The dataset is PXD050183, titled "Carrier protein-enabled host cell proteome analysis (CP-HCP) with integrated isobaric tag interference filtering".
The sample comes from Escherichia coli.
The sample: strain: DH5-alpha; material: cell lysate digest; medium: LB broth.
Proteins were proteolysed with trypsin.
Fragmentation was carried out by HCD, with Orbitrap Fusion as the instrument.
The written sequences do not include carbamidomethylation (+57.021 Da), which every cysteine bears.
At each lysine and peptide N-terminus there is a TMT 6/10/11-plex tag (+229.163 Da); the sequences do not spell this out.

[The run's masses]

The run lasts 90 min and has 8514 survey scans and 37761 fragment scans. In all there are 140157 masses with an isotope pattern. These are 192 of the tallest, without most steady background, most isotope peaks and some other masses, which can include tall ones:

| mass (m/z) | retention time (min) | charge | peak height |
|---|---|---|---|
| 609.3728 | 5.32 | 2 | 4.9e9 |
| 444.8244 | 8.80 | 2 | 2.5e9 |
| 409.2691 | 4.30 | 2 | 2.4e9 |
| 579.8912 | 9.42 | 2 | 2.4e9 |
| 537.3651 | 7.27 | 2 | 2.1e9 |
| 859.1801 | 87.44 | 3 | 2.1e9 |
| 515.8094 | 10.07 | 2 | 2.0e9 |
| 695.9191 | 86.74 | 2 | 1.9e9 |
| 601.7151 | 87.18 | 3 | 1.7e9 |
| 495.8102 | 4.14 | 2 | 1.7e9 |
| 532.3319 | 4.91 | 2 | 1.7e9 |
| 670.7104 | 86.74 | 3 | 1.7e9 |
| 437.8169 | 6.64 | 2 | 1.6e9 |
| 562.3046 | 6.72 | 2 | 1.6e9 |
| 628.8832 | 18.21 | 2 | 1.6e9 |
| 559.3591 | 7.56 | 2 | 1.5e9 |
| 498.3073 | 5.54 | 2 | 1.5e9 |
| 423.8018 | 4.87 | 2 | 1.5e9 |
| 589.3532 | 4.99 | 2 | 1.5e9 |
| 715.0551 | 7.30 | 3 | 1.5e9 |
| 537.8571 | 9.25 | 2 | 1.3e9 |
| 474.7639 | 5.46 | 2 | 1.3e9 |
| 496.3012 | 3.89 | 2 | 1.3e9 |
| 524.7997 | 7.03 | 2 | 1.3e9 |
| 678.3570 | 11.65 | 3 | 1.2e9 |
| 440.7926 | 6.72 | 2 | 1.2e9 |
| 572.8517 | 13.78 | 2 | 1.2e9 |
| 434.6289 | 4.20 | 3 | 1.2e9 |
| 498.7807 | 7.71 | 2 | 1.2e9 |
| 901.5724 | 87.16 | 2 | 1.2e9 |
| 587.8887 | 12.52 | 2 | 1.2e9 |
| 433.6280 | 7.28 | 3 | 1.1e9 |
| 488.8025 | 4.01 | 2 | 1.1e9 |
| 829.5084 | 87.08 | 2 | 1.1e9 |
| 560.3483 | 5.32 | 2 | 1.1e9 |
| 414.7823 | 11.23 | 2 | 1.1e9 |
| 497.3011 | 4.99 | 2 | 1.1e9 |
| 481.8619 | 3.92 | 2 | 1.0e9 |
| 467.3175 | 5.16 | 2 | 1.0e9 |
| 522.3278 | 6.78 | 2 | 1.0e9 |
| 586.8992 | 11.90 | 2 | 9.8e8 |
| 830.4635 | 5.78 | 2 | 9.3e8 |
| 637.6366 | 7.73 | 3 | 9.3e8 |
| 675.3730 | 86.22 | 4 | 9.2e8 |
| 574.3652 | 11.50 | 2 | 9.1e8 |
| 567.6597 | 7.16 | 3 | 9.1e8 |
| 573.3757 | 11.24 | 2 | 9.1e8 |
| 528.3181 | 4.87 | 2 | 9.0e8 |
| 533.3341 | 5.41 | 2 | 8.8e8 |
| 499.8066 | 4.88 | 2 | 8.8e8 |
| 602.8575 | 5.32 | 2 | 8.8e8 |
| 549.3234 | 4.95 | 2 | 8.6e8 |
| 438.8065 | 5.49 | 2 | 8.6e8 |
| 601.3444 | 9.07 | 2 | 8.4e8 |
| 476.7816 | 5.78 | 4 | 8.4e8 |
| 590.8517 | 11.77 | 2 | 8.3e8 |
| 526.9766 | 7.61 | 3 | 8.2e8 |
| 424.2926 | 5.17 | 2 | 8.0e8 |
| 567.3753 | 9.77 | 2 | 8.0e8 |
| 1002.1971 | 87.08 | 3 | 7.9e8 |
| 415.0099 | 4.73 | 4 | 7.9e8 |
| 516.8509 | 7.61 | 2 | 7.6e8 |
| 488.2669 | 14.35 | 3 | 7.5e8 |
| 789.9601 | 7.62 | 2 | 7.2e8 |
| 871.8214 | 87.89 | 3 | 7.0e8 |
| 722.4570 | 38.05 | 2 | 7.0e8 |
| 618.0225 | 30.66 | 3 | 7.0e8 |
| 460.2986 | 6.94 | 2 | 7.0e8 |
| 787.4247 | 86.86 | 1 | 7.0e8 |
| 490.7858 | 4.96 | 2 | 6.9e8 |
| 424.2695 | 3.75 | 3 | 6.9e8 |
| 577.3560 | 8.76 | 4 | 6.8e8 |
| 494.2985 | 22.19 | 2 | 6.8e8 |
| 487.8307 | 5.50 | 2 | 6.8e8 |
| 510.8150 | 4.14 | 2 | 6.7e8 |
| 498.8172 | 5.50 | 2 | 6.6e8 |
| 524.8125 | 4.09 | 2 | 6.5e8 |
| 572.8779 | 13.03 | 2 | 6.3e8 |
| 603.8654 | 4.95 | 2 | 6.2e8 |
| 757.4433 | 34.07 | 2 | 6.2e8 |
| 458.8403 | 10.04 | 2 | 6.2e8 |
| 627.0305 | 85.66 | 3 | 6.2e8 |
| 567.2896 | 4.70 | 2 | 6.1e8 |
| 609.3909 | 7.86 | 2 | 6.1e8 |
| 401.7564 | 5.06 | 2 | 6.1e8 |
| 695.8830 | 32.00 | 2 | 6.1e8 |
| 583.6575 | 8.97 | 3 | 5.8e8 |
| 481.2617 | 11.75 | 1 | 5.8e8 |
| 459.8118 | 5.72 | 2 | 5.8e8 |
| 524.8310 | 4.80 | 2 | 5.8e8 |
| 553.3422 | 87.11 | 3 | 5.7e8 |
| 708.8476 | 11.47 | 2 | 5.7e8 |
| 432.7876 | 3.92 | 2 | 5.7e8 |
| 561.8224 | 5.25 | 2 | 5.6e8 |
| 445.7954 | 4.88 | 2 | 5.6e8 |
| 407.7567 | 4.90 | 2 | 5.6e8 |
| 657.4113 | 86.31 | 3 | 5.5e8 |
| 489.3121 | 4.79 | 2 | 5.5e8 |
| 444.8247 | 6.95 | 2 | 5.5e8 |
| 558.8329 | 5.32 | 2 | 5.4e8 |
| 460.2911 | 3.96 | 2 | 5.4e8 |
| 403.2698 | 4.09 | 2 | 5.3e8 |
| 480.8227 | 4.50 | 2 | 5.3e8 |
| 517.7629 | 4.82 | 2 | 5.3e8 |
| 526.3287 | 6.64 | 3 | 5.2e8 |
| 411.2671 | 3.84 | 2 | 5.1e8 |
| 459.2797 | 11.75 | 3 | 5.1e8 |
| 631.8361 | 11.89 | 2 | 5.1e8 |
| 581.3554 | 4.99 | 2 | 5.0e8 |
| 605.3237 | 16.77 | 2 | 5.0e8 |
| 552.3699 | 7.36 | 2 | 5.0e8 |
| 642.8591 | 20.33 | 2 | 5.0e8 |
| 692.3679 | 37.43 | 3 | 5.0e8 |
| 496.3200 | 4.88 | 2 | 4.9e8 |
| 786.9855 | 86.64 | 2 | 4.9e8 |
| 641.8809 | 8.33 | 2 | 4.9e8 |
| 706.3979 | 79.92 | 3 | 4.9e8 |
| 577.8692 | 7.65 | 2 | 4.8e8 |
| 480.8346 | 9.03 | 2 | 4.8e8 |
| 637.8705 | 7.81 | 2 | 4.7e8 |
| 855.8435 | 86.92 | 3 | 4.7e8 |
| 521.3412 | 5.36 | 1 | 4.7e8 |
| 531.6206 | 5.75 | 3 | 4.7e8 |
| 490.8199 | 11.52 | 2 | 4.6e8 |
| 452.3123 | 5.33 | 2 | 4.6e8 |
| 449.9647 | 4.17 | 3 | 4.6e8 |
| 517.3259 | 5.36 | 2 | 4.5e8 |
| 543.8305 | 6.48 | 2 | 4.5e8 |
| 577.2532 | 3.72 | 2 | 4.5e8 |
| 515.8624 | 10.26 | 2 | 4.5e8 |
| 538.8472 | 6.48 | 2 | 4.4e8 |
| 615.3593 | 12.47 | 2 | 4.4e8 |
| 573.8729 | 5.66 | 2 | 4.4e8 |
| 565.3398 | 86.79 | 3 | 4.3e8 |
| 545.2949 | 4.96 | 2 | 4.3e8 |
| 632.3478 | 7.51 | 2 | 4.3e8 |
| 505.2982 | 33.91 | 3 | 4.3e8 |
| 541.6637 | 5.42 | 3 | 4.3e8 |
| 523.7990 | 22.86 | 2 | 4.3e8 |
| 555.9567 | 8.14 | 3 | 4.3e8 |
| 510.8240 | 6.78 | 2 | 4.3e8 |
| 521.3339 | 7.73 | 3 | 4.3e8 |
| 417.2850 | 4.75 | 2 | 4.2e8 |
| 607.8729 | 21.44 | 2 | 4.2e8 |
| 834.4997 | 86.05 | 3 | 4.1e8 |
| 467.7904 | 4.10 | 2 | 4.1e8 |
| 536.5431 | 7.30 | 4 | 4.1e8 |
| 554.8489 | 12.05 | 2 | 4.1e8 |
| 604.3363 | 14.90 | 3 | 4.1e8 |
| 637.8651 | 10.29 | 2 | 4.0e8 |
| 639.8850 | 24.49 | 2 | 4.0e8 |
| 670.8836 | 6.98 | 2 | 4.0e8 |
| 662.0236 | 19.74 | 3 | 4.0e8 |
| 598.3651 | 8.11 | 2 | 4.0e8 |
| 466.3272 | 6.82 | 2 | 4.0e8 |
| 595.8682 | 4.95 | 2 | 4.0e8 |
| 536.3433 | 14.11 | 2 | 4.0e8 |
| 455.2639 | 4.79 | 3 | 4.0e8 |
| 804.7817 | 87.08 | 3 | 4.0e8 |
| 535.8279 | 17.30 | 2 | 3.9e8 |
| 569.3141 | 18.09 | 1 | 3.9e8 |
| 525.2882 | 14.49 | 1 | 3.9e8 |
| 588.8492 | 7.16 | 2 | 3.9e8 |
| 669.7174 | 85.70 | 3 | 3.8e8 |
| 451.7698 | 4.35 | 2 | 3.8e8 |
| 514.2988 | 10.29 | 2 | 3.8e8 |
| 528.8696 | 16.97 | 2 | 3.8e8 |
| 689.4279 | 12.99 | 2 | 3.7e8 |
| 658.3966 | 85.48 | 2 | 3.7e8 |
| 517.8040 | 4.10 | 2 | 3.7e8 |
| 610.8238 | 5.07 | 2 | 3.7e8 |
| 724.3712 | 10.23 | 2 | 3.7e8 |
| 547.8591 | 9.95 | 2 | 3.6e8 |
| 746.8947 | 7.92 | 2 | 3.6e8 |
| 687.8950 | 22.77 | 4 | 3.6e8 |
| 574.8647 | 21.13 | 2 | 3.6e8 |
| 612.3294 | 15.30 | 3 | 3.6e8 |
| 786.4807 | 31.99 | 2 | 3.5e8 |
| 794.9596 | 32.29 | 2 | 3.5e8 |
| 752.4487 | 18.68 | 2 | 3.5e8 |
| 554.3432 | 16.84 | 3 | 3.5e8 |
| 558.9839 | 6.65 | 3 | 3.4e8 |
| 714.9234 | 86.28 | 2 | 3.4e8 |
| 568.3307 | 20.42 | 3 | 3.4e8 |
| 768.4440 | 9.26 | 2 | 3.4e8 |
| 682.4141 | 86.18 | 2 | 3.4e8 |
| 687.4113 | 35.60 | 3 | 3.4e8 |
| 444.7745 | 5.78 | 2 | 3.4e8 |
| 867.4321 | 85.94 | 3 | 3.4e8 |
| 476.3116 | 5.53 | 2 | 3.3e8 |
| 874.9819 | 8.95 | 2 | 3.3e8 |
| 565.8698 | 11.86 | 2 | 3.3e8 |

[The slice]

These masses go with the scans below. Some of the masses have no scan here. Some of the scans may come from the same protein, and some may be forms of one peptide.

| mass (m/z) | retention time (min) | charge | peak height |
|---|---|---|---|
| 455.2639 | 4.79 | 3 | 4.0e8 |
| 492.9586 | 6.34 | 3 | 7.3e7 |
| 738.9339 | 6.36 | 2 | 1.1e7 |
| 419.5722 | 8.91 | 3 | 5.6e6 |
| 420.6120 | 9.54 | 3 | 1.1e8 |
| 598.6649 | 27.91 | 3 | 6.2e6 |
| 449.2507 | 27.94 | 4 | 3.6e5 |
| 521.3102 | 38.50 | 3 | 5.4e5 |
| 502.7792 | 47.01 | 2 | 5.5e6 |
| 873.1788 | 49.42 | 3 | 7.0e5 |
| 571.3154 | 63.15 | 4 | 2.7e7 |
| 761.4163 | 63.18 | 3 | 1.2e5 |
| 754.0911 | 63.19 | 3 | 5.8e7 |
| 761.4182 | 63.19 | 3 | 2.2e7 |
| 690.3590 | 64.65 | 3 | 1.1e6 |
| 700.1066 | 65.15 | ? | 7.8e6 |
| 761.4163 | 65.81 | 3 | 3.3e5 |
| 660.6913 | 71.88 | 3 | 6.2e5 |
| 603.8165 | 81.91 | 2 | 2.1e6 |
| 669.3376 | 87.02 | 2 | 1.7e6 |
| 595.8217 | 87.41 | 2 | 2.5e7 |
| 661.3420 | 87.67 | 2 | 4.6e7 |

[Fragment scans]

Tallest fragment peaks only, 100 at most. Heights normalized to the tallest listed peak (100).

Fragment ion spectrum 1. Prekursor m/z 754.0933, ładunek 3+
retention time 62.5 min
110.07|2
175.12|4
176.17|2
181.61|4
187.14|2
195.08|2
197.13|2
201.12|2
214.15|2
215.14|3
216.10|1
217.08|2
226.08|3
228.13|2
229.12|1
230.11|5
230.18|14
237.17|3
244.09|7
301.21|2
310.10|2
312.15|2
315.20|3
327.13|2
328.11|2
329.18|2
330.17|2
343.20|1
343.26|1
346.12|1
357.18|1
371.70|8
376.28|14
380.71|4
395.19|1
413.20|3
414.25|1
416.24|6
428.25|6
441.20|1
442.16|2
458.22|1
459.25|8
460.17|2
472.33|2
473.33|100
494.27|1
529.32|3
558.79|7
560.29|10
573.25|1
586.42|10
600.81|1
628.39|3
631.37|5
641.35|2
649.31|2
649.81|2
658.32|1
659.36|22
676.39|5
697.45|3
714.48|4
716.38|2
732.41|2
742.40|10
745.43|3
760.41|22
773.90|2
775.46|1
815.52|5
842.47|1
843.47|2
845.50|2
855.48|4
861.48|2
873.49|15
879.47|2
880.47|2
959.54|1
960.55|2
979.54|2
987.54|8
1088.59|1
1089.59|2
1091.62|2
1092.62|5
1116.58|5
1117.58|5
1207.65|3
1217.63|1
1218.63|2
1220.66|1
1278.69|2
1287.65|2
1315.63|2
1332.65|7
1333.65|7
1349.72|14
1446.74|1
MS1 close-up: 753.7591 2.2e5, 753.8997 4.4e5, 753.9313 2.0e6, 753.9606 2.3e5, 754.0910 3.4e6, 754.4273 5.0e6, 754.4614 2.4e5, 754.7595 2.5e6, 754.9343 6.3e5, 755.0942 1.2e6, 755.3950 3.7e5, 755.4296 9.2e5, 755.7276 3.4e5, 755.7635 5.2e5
Sequence: GGDTVTLNETDLTQIPK
P(correct): 0.99
Protein: Acid stress chaperone HdeB (hdeB, P0AET2)
Peak identities: 187.14 TL-CO internal; 197.13 TL-H2O internal; 201.12 TV internal; 215.14 TL internal; 216.10 NE-CO internal; 217.08 DT internal; 226.08 NE-H2O internal; 228.13 LN internal; 229.12 DL internal; 230.11 TQ internal; 237.17 y2²⁺; 244.09 NE internal; 312.15 TDL-H2O internal; 328.11 ETD-H2O internal; 329.18 TLN internal; 330.17 TDL internal; 346.12 ETD internal; 376.28 y1; 459.25 b3; 473.33 y2; 560.29 b4; 586.42 y3; 631.37 a5; 641.35 b5-H2O; 659.36 b5; 697.45 y4-NH3; 714.48 y4; 742.40 b6-H2O; 760.41 b6; 815.52 y5; 842.47 y13-NH3²⁺; 845.50 a7; 855.48 b7-H2O; 873.49 b7; 959.54 a8; 987.54 b8; 1088.59 a9; 1089.59 a9 iso1; 1116.58 b9; 1117.58 b9 iso1; 1217.63 b10; 1218.63 b10 iso1; 1315.63 b11-NH3; 1332.65 b11; 1333.65 b11 iso1

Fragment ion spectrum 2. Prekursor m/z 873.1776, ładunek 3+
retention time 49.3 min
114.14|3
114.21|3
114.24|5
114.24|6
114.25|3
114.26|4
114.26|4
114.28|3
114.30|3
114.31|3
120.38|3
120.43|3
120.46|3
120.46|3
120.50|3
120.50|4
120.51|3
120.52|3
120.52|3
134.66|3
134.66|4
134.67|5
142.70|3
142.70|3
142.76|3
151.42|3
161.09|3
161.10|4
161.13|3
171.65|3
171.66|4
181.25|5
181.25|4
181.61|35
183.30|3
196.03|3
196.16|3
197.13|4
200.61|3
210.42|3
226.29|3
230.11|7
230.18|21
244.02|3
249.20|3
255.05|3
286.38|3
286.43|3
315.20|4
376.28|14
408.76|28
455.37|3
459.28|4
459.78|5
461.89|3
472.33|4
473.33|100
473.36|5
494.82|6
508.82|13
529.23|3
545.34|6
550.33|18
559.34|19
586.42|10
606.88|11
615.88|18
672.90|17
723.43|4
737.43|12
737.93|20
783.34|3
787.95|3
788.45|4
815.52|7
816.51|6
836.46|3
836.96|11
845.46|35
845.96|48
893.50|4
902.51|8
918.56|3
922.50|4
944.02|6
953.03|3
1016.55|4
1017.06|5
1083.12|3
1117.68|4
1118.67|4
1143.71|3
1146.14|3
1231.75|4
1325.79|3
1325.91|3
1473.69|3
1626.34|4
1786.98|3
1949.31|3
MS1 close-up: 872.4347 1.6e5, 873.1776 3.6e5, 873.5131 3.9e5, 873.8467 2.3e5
Relative to scan 1, this peptide measures about 357.25 Da heavier. Shared peaks include scan 1's y1, y2, y3 and y5. Shifted by that mass: scan 1's b3 to 816.51 (b4 here), b6 to 1117.68 (b7 here).
Sequence: KGGDTVTLNETDLTQIPK
P(correct): 0.99
Protein: Acid stress chaperone HdeB (hdeB, P0AET2)
Peak identities: 376.28 y1; 408.76 b4²⁺; 459.28 b5²⁺; 473.33 y2; 508.82 b6²⁺; 550.33 b7-H2O²⁺; 559.34 b7²⁺; 586.42 y3; 606.88 b8-H2O²⁺; 615.88 b8²⁺; 672.90 b9²⁺; 737.43 b10²⁺; 737.93 b10²⁺ iso1; 787.95 b11²⁺; 788.45 b11²⁺ iso1; 815.52 y5; 816.51 b4; 836.46 b12-H2O²⁺; 836.96 b12-NH3²⁺; 845.46 b12²⁺; 845.96 b12²⁺ iso1; 893.50 b13-NH3²⁺; 944.02 b14-NH3²⁺; 1016.55 b15²⁺; 1017.06 b15²⁺ iso1; 1117.68 b7; 1118.67 b7 iso1

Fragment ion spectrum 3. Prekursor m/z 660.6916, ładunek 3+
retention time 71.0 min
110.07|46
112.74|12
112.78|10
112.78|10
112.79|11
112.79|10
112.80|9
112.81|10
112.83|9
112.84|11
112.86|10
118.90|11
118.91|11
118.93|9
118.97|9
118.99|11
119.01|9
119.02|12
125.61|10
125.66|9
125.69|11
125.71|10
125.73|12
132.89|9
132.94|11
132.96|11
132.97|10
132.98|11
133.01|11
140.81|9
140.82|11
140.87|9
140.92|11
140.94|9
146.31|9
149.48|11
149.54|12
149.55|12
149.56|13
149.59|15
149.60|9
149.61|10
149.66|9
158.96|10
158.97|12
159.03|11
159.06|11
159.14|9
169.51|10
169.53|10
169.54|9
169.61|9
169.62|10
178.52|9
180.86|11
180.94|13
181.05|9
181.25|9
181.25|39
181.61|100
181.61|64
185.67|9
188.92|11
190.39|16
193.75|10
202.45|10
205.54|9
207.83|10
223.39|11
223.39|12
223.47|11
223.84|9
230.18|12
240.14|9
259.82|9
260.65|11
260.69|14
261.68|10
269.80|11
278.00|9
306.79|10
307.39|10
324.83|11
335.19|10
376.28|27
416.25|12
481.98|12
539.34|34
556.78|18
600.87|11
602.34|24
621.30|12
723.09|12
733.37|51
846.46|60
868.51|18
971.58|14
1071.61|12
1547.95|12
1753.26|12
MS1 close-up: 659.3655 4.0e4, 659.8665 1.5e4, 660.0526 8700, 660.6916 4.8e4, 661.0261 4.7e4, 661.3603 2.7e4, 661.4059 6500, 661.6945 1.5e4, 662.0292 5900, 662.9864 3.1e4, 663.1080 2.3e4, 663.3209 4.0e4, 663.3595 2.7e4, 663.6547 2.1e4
Sequence: WWMLHEETVYK
P(correct): 0.99
Protein: Acid stress chaperone HdeB (hdeB, P0AET2)
Peak identities: 110.07 immonium H; 376.28 y1; 416.25 b1; 539.34 y2; 556.78 b6²⁺; 602.34 b2; 621.30 b7²⁺; 733.37 b3; 846.46 b4; 868.51 y5

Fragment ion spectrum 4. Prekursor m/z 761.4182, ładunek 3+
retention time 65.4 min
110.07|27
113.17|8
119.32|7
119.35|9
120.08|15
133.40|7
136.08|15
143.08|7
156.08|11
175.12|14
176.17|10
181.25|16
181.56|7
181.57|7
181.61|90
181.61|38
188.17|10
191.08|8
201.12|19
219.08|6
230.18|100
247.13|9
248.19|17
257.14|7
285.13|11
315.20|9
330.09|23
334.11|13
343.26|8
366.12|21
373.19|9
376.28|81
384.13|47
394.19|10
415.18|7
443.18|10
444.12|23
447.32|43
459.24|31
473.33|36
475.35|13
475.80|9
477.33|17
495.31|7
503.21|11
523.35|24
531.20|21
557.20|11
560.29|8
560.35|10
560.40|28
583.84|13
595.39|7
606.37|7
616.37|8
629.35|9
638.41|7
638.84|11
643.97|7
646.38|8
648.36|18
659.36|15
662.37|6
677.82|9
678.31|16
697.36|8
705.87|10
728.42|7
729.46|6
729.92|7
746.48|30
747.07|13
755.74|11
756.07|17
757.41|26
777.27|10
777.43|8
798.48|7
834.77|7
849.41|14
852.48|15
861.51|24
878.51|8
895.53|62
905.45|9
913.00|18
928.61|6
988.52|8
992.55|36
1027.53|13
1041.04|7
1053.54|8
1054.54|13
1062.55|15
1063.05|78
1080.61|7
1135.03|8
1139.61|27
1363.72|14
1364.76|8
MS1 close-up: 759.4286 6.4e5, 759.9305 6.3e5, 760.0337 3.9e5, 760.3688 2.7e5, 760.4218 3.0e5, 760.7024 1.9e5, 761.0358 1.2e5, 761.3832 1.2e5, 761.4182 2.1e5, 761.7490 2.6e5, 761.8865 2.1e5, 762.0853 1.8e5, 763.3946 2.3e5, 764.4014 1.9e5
Sequence: GGDTVTLNETDLTQIPK + a sodium ion in place of a proton (+21.982 Da) (site open)
P(correct): 0.40
Protein: Acid stress chaperone HdeB (hdeB, P0AET2), if the peptide is right
Peak identities: 376.28 y1; 459.24 b3; 473.33 y2; 560.29 b4; 583.84 y8²⁺; 648.36 y9²⁺; 659.36 b5; 755.74 p-NH3³⁺; 756.07 p-NH3³⁺ iso1; 928.61 y6

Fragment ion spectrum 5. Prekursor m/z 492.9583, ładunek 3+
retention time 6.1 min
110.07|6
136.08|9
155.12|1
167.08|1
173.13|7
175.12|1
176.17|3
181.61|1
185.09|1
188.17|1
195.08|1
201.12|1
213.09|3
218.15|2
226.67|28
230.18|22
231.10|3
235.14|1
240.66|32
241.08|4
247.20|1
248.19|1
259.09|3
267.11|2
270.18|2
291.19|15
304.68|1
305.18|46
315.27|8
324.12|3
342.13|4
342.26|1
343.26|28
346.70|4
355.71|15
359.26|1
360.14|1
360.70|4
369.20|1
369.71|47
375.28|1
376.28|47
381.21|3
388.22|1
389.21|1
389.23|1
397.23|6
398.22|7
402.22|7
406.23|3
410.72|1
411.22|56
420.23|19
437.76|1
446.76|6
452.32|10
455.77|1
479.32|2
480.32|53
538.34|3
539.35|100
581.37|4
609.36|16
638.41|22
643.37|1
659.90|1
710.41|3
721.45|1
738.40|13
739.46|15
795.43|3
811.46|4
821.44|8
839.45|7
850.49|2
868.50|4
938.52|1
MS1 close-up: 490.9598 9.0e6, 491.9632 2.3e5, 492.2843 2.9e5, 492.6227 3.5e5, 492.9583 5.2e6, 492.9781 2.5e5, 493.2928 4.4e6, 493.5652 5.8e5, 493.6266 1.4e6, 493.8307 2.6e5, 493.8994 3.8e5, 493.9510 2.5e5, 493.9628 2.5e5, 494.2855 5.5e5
Relative to scan 3, this peptide measures about 503.20 Da lighter. Shared peaks include that scan's y1, y2 and y5. Shifted by that mass, divided by the ion's charge: scan 3's b4 to 343.26 (b1 here), b6²⁺ to 305.18 (b3²⁺ here), b7²⁺ to 369.71 (b4²⁺ here).
Sequence: LHEETVYK
P(correct): 0.99
Protein: Acid stress chaperone HdeB (hdeB, P0AET2)
Peak identities: 110.07 immonium H; 136.08 immonium Y; 173.13 TV-CO internal; 201.12 TV internal; 213.09 ET-H2O internal; 231.10 ET internal; 240.66 b2²⁺; 270.18 y2²⁺; 305.18 b3²⁺; 315.27 a1; 343.26 b1; 359.26 y1-NH3; 360.70 b4-H2O²⁺; 369.71 b4²⁺; 376.28 y1; 411.22 b5-H2O²⁺; 420.23 b5²⁺; 452.32 a2; 480.32 b2; 539.35 y2; 581.37 a3; 609.36 b3; 638.41 y3; 710.41 a4; 721.45 y4-H2O; 738.40 b4; 739.46 y4; 811.46 a5; 821.44 b5-H2O; 839.45 b5; 850.49 y5-H2O; 868.50 y5; 938.52 b6

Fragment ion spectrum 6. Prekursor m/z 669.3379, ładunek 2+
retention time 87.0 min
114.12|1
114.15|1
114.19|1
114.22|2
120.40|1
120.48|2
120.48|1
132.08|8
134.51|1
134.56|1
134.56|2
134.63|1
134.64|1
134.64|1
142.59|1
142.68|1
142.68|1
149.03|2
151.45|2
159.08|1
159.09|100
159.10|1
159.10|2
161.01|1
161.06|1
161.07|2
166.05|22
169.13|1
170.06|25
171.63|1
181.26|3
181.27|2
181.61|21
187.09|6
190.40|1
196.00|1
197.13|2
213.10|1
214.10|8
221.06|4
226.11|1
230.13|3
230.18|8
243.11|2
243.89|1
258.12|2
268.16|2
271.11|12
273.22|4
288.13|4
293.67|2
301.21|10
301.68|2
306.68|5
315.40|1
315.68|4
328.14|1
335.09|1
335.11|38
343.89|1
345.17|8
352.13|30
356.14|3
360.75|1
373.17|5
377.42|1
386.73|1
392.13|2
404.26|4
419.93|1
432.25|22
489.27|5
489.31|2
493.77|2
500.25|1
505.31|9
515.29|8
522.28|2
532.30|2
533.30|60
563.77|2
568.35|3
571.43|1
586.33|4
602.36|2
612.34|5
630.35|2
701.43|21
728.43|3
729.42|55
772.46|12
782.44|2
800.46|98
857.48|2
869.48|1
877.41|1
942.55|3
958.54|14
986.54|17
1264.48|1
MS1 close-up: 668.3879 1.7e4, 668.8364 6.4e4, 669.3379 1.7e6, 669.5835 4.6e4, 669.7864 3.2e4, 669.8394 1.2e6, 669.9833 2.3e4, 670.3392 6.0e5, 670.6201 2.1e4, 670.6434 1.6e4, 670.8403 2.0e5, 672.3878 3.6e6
Sequence: AMTPVAWWM(+15.99)
P(correct): 0.99
Protein: Acid stress chaperone HdeB (hdeB, P0AET2)
Peak identities: 159.09 immonium W; 166.05 y1; 169.13 PV-CO internal; 197.13 PV internal; 230.13 AW-CO internal; 258.12 AW internal; 268.16 PVA internal; 273.22 a1; 288.13 y2-CH4SO; 301.21 b1; 345.17 WW-CO internal; 352.13 y2; 373.17 WW internal; 404.26 a2; 432.25 b2; 505.31 a3; 515.29 b3-H2O; 533.30 b3; 602.36 a4; 612.34 b4-H2O; 630.35 b4; 701.43 a5; 729.42 b5; 772.46 a6; 782.44 b6-H2O; 800.46 b6; 958.54 a7; 986.54 b7

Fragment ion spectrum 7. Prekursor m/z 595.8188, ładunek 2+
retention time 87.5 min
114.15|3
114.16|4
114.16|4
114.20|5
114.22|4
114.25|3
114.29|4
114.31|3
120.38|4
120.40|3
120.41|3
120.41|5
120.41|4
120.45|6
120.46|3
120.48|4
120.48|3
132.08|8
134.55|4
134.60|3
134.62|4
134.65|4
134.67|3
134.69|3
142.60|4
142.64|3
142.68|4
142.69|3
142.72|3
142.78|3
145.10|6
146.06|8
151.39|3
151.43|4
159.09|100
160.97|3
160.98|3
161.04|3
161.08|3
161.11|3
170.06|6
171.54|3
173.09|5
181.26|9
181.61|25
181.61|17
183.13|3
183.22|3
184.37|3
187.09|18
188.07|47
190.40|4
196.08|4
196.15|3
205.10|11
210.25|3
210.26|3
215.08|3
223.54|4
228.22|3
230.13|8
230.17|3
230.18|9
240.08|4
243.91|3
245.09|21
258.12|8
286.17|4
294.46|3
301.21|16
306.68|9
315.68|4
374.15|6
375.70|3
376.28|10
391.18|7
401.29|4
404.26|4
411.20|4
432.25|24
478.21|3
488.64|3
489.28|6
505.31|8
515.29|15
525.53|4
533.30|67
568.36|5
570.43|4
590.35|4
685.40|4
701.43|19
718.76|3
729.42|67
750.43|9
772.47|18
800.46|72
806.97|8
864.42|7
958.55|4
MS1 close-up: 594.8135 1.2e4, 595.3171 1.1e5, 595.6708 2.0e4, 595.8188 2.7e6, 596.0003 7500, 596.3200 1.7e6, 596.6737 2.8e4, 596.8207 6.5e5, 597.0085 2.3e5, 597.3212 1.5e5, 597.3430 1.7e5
Relative to scan 6, this peptide measures about 147.04 Da lighter. Recurring here: that scan's b1, b2, b3, b5 and b6. Moved by the same mass: scan 6's y2 to 205.10 (y1 here).
Sequence: AMTPVAWW
P(correct): 0.95
Protein: Acid stress chaperone HdeB (hdeB, P0AET2)
Peak identities: 159.09 immonium W; 187.09 y1-H2O; 205.10 y1; 258.12 AW internal; 301.21 b1; 391.18 y2; 404.26 a2; 432.25 b2; 505.31 a3; 515.29 b3-H2O; 533.30 b3; 701.43 a5; 729.42 b5; 772.47 a6; 800.46 b6

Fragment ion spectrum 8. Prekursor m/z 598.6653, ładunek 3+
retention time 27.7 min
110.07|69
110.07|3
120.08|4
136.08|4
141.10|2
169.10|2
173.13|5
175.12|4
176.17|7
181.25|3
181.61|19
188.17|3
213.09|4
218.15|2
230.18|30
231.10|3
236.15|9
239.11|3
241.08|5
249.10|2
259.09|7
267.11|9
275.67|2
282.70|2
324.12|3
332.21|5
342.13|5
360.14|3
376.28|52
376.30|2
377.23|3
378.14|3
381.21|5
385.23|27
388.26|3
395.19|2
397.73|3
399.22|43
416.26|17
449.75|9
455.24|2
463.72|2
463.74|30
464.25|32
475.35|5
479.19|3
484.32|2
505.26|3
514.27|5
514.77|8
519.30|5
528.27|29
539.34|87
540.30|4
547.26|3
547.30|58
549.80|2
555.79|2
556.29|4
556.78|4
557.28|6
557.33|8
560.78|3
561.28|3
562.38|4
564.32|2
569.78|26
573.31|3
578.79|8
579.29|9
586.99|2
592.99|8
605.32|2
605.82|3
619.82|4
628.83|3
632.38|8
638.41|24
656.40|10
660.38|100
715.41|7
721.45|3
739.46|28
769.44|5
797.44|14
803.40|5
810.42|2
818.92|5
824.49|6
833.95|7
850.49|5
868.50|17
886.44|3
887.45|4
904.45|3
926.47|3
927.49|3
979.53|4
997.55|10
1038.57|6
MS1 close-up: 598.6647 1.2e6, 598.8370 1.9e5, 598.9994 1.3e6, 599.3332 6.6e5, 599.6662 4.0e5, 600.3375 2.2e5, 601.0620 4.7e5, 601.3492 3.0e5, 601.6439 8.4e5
Relative to scan 3, this peptide measures about 186.08 Da lighter. Shared peaks include that scan's b1, y1, y2 and y5. Shifted by that mass, divided by the ion's charge: that scan's b3 to 547.30 (b2 here), b4 to 660.38 (b3 here), b6²⁺ to 463.74 (b5²⁺ here), b7²⁺ to 528.27 (b6²⁺ here).
Sequence: WMLHEETVYK
P(correct): 0.99
Protein: Acid stress chaperone HdeB (hdeB, P0AET2)
Peak identities: 110.07 immonium H; 136.08 immonium Y; 213.09 ET-H2O internal; 231.10 ET internal; 239.11 HE-CO internal; 241.08 EE-H2O internal; 249.10 HE-H2O internal; 259.09 EE internal; 267.11 HE internal; 342.13 EET-H2O internal; 360.14 EET internal; 376.28 y1; 388.26 a1; 399.22 b4²⁺; 416.26 b1; 463.74 b5²⁺; 464.25 b5²⁺ iso1; 519.30 a2; 528.27 b6²⁺; 539.34 y2; 547.30 b2; 569.78 b7-H2O²⁺; 578.79 b7²⁺; 579.29 b7²⁺ iso1; 592.99 p-NH3³⁺; 632.38 a3; 638.41 y3; 660.38 b3; 721.45 y4-H2O; 739.46 y4; 769.44 a4; 797.44 b4; 850.49 y5-H2O; 868.50 y5; 926.47 b5; 927.49 b5 iso1; 979.53 y6-H2O; 997.55 y6

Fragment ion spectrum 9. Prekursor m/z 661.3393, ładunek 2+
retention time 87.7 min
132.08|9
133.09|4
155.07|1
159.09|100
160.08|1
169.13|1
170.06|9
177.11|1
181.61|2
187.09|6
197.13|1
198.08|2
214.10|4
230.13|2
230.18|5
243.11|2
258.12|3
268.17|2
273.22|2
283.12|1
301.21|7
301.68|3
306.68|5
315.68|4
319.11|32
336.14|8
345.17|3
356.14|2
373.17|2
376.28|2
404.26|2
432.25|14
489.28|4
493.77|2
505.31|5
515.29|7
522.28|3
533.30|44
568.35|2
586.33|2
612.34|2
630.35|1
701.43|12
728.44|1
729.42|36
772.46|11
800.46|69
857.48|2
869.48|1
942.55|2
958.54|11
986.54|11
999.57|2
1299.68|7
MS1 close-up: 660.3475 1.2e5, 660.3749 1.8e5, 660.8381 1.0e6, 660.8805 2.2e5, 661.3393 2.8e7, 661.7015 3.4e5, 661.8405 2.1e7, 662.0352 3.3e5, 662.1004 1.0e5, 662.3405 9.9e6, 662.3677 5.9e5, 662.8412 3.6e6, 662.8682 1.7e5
Relative to scan 6, the neutral mass is about 16.00 Da lighter. Recurring here: that scan's b1, b2, b3, b4, b5, b6 and b7. Shifted by that mass: that scan's y2 to 336.14.
Sequence: AMTPVAWWM
P(correct): 0.99
Protein: Acid stress chaperone HdeB (hdeB, P0AET2)
Peak identities: 159.09 immonium W; 169.13 PV-CO internal; 197.13 PV internal; 230.13 AW-CO internal; 258.12 AW internal; 268.17 PVA internal; 273.22 a1; 301.21 b1; 336.14 y2; 345.17 WW-CO internal; 373.17 WW internal; 404.26 a2; 432.25 b2; 505.31 a3; 515.29 b3-H2O; 533.30 b3; 612.34 b4-H2O; 630.35 b4; 701.43 a5; 729.42 b5; 772.46 a6; 800.46 b6; 958.54 a7; 986.54 b7

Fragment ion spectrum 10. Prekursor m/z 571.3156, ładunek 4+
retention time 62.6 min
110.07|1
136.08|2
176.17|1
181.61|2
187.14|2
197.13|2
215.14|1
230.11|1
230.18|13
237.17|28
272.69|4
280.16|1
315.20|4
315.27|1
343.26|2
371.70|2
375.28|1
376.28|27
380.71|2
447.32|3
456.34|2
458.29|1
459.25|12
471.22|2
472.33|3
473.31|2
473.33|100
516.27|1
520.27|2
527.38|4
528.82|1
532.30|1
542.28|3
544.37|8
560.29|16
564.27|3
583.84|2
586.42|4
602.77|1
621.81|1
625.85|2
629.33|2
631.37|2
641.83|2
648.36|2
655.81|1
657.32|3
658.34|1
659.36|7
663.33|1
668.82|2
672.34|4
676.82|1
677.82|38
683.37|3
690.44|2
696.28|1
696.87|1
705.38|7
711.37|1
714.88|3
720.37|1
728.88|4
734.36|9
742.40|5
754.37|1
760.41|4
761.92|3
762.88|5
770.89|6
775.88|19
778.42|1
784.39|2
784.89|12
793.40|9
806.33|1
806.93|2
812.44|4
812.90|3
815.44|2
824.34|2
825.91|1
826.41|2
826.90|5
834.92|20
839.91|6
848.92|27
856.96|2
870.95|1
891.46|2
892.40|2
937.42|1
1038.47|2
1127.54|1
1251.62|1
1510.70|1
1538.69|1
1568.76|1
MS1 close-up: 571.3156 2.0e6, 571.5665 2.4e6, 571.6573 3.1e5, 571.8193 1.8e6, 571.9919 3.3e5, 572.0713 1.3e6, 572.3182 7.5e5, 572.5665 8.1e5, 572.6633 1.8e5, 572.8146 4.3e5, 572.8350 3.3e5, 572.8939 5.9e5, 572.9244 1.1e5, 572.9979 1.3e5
Against scan 1, the neutral mass is about 21.98 Da heavier. Shared peaks include that scan's b3, b4, b5, b6, y1, y2, y2²⁺ and y3.
Sequence: GGDTVTLNETDLTQIPK with a sodium ion in place of a proton (+21.982 Da); the site is not settled
P(correct): 0.90
Protein: Acid stress chaperone HdeB (hdeB, P0AET2)
Peak identities: 187.14 TL-CO internal; 197.13 TL-H2O internal; 215.14 TL internal; 230.11 TQ internal; 237.17 y2²⁺; 376.28 y1; 459.25 b3; 473.33 y2; 532.30 a4; 542.28 b4-H2O; 560.29 b4; 586.42 y3; 631.37 a5; 648.36 y9²⁺; 659.36 b5; 696.87 y10-NH3²⁺; 705.38 y10²⁺; 742.40 b6-H2O; 760.41 b6; 761.92 y11²⁺; 812.44 y12²⁺; 1568.76 b13

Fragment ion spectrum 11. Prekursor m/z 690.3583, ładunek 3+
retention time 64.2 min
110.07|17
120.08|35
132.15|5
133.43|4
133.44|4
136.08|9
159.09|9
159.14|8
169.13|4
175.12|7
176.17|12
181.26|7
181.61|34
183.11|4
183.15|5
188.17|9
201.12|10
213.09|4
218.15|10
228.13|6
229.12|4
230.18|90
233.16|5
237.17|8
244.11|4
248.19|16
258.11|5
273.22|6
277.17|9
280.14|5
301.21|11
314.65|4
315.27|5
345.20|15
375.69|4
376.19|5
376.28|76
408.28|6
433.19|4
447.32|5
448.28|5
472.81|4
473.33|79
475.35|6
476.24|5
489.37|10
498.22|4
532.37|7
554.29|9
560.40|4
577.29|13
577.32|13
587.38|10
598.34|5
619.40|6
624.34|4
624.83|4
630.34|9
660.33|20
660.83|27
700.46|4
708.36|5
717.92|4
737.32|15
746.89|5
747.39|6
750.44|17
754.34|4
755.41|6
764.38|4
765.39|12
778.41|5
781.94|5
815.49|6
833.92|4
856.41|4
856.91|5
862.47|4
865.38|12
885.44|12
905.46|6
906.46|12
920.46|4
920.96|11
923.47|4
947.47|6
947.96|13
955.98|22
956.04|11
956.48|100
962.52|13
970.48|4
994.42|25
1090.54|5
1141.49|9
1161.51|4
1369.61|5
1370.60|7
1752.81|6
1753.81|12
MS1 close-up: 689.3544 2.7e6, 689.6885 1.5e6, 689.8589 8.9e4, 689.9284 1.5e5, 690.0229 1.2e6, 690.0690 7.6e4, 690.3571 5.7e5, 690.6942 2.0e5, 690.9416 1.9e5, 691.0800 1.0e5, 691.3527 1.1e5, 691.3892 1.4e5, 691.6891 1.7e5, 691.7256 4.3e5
Sequence: DMTCQEFIDLNPK
P(correct): 0.99
Protein: Acid stress chaperone HdeB (hdeB, P0AET2)
Peak identities: 120.08 immonium F; 237.17 y2²⁺; 345.20 b1; 376.28 y1; 473.33 y2; 476.24 b2; 577.29 b3; 587.38 y3; 700.46 y4; 737.32 b4; 746.89 y10²⁺; 747.39 y10²⁺ iso1; 815.49 y5; 865.38 b5; 994.42 b6; 1141.49 b7; 1369.61 b9; 1370.60 b9 iso1

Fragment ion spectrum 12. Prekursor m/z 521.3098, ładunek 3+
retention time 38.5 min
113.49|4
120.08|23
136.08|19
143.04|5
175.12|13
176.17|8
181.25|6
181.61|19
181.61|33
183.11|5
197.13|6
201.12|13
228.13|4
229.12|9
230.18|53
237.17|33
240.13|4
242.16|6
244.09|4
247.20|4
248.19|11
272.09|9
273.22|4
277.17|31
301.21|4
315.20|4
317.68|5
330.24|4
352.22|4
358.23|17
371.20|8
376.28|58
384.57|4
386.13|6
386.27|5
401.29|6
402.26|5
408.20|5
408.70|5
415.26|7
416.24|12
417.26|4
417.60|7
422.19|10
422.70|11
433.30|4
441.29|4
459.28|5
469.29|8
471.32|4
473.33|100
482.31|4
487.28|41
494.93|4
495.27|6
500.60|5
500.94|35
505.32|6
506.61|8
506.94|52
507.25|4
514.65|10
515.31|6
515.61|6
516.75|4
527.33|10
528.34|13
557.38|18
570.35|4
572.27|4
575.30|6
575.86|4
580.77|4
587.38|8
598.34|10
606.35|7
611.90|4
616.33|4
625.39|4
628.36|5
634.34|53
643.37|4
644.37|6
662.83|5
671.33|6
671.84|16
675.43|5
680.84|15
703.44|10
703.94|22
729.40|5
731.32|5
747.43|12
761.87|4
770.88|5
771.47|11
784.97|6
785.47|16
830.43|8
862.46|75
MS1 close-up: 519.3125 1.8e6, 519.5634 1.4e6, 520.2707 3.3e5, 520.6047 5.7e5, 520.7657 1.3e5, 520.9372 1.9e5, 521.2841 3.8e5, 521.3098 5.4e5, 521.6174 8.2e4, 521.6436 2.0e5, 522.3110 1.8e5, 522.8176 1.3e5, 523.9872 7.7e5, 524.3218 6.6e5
Compared with scan 11, the neutral mass is about 507.15 Da lighter. Recurring here: that scan's y1, y2, y2²⁺ and y3. Shifted by that mass: that scan's b5 to 358.23 (b1 here), b6 to 487.28 (b2 here), b7 to 634.34 (b3 here), b9 to 862.46 (b5 here).
Sequence: QEFIDLNPK
P(correct): 0.99
Protein: Acid stress chaperone HdeB (hdeB, P0AET2)
Peak identities: 120.08 immonium F; 237.17 y2²⁺; 330.24 a1; 358.23 b1; 376.28 y1; 459.28 a2; 473.33 y2; 487.28 b2; 515.31 p-H2O³⁺; 570.35 y3-NH3; 587.38 y3; 606.35 a3; 616.33 b3-H2O; 634.34 b3; 747.43 b4; 862.46 b5

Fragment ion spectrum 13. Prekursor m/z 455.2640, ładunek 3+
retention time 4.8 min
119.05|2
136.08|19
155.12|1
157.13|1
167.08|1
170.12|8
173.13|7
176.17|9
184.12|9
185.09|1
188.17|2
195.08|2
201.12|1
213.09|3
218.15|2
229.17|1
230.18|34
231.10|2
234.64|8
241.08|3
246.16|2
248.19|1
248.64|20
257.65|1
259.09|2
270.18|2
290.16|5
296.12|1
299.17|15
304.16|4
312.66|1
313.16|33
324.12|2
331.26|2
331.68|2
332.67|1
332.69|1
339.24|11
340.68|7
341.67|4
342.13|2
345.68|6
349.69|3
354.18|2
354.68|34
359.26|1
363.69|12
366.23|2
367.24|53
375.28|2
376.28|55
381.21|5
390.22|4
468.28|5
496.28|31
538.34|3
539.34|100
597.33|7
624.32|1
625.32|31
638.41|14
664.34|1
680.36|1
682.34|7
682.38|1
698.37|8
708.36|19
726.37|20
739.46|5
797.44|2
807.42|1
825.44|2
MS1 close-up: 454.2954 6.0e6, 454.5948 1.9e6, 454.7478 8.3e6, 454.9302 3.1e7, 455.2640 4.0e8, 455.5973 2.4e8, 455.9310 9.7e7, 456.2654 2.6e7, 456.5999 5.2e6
Compared with scan 5, the neutral mass is about 113.08 Da lighter. The peaks in common include scan 5's y1, y2, y2²⁺, y3 and y4. Moved by the same mass, divided by the ion's charge: that scan's b2 to 367.24 (b1 here), b2²⁺ to 184.12 (b1²⁺ here), b3 to 496.28 (b2 here), b3²⁺ to 248.64 (b2²⁺ here), b4 to 625.32 (b3 here).
Sequence: HEETVYK
P(correct): 0.98
Protein: Acid stress chaperone HdeB (hdeB, P0AET2)
Peak identities: 136.08 immonium Y; 184.12 b1²⁺; 248.64 b2²⁺; 270.18 y2²⁺; 304.16 b3-H2O²⁺; 313.16 b3²⁺; 339.24 a1; 354.68 b4-H2O²⁺; 359.26 y1-NH3; 363.69 b4²⁺; 367.24 b1; 376.28 y1; 468.28 a2; 496.28 b2; 539.34 y2; 597.33 a3; 625.32 b3; 638.41 y3; 698.37 a4; 708.36 b4-H2O; 726.37 b4; 739.46 y4; 797.44 a5; 807.42 b5-H2O; 825.44 b5

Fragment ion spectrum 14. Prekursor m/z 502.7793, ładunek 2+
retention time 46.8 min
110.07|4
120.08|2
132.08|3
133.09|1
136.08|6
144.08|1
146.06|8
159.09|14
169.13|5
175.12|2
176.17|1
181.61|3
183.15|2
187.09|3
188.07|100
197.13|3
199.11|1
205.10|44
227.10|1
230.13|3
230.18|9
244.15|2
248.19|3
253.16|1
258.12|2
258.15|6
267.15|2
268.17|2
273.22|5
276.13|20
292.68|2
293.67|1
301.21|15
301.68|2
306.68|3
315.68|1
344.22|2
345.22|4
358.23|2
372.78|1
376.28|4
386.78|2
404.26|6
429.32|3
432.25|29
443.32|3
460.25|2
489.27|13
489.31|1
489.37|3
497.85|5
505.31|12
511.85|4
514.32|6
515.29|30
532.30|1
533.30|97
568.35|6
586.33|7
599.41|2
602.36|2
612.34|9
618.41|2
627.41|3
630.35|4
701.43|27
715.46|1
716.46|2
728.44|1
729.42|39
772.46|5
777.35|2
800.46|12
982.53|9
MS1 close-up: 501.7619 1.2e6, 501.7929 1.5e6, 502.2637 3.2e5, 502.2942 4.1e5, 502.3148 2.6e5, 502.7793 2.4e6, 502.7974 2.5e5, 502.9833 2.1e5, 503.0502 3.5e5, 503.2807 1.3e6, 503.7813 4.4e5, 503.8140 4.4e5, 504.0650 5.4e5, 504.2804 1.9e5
Compared with scan 7, the neutral mass is about 186.08 Da lighter. The peaks in common include that scan's b1, b2, b3, b5, b6 and y1.
Sequence: AMTPVAW
P(correct): 0.99
Protein: Acid stress chaperone HdeB (hdeB, P0AET2)
Peak identities: 159.09 immonium W; 169.13 PV-CO internal; 187.09 y1-H2O; 197.13 PV internal; 199.11 TP internal; 205.10 y1; 258.12 y2-H2O; 268.17 PVA internal; 273.22 a1; 276.13 y2; 301.21 b1; 404.26 a2; 432.25 b2; 505.31 a3; 515.29 b3-H2O; 533.30 b3; 602.36 a4; 612.34 b4-H2O; 630.35 b4; 701.43 a5; 729.42 b5; 772.46 a6; 800.46 b6

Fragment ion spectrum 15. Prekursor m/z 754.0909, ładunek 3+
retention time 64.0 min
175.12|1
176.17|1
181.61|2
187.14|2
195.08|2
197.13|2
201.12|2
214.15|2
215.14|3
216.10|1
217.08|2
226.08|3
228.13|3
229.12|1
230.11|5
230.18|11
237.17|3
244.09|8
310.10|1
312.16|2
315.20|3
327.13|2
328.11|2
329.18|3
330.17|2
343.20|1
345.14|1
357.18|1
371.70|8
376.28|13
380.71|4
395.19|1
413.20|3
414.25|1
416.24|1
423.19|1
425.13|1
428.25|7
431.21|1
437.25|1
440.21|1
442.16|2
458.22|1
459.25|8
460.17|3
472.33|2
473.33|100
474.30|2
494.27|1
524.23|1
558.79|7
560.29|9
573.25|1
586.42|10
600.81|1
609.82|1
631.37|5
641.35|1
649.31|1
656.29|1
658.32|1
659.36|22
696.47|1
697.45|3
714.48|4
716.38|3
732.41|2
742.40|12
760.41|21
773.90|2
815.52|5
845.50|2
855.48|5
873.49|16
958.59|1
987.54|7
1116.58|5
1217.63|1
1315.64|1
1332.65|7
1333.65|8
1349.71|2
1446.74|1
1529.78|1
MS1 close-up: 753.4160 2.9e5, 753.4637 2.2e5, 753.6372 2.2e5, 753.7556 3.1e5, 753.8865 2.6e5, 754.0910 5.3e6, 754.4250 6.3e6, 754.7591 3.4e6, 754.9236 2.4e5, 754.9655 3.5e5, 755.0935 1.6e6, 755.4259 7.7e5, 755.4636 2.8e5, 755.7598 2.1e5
Same precursor as scan 1, but 2 min later. Shared peaks include scan 1's b10, b11, y1, y2, y2²⁺, y3, y4 and y5.
Sequence: GGDTVTLNETDLTQIPK
P(correct): 0.99
Protein: Acid stress chaperone HdeB (hdeB, P0AET2)
Peak identities: 187.14 TL-CO internal; 197.13 TL-H2O internal; 201.12 TV internal; 215.14 TL internal; 216.10 NE-CO internal; 217.08 DT internal; 226.08 NE-H2O internal; 228.13 LN internal; 229.12 DL internal; 230.11 TQ internal; 237.17 y2²⁺; 244.09 NE internal; 312.16 TDL-H2O internal; 327.13 NET-H2O internal; 329.18 TLN internal; 330.17 TDL internal; 343.20 LTQ internal; 345.14 NET internal; 376.28 y1; 431.21 TDLT internal; 459.25 b3; 473.33 y2; 560.29 b4; 586.42 y3; 631.37 a5; 641.35 b5-H2O; 659.36 b5; 696.47 y4-H2O; 697.45 y4-NH3; 714.48 y4; 732.41 a6; 742.40 b6-H2O; 760.41 b6; 815.52 y5; 845.50 a7; 855.48 b7-H2O; 873.49 b7; 987.54 b8; 1116.58 b9; 1217.63 b10; 1315.64 b11-NH3; 1332.65 b11; 1333.65 b11 iso1; 1529.78 b13-NH3

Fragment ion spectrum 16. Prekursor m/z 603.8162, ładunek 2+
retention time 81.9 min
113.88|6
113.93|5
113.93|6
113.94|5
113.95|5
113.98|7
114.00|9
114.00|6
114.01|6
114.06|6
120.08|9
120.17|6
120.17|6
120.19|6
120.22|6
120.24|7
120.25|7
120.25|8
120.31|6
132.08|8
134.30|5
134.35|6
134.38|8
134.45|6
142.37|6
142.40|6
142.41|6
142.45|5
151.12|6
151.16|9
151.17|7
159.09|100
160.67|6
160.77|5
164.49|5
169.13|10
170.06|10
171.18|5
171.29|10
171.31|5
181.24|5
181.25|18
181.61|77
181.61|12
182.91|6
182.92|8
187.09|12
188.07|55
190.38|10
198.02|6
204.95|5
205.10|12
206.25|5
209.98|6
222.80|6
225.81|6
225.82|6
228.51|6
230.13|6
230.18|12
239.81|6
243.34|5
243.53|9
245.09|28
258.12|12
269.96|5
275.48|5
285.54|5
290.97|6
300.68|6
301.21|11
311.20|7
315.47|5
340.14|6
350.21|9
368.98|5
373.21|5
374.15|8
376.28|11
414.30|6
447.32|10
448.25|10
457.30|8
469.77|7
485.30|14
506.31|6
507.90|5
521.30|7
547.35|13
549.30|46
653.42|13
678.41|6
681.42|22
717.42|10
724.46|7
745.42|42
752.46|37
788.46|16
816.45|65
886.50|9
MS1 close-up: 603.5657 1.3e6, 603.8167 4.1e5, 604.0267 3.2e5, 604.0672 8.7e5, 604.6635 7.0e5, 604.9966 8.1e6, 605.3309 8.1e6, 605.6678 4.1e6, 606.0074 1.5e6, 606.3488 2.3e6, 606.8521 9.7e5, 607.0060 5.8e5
Against scan 7, this peptide measures about 15.99 Da heavier. Recurring here: scan 7's b1 and y1. Shifted by that mass: scan 7's b2 to 448.25, b3 to 549.30, b5 to 745.42, b6 to 816.45.
Sequence: AM(+15.99)TPVAWW
P(correct): 0.98
Protein: Acid stress chaperone HdeB (hdeB, P0AET2)
Peak identities: 159.09 immonium W; 187.09 y1-H2O; 205.10 y1; 301.21 b1; 448.25 b2; 485.30 b3-CH4SO; 521.30 a3; 549.30 b3; 681.42 b5-CH4SO; 717.42 a5; 745.42 b5; 752.46 b6-CH4SO; 788.46 a6; 816.45 b6

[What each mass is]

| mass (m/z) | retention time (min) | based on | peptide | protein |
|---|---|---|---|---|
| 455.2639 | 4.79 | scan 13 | HEETVYK | hdeB |
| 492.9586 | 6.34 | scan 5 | LHEETVYK | hdeB |
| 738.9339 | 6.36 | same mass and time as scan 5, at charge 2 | LHEETVYK | hdeB |
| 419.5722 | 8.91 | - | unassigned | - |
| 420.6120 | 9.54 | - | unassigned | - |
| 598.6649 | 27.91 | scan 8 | WMLHEETVYK | hdeB |
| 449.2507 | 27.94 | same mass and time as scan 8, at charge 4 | WMLHEETVYK | hdeB |
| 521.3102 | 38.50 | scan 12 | QEFIDLNPK | hdeB |
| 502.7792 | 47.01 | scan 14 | AMTPVAW | hdeB |
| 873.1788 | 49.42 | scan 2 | KGGDTVTLNETDLTQIPK | hdeB |
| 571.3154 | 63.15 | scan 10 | GGDTVTLNETDLTQIPK, carrying a sodium ion in place of a proton (+21.982 Da) at an undetermined site | hdeB |
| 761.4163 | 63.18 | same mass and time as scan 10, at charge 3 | GGDTVTLNETDLTQIPK plus a sodium ion in place of a proton (+21.982 Da), site not determined | hdeB |
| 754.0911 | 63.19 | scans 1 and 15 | GGDTVTLNETDLTQIPK | hdeB |
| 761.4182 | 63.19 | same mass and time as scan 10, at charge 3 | GGDTVTLNETDLTQIPK with a sodium ion in place of a proton (+21.982 Da); the site is not settled | hdeB |
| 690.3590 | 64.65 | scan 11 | DMTCQEFIDLNPK | hdeB |
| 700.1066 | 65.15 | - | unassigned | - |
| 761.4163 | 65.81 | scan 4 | GGDTVTLNETDLTQIPK and a sodium ion in place of a proton (+21.982 Da), position not fixed by the fragments (only a guess) | hdeB, if the peptide is right |
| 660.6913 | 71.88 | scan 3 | WWMLHEETVYK | hdeB |
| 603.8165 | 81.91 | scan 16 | AM(+15.99)TPVAWW | hdeB |
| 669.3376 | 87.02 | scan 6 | AMTPVAWWM(+15.99) | hdeB |
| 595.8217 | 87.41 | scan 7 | AMTPVAWW | hdeB |
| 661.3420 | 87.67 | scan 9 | AMTPVAWWM | hdeB |

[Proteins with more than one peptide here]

- Scans 1, 2, 3, 5, 6, 7, 8, 9, 10, 11, 12, 13, 14, 15 and 16: 11 peptides of Acid stress chaperone HdeB (hdeB, P0AET2). These scans cover residues 36-82 of its 108 residues. Scan 4 may belong here too.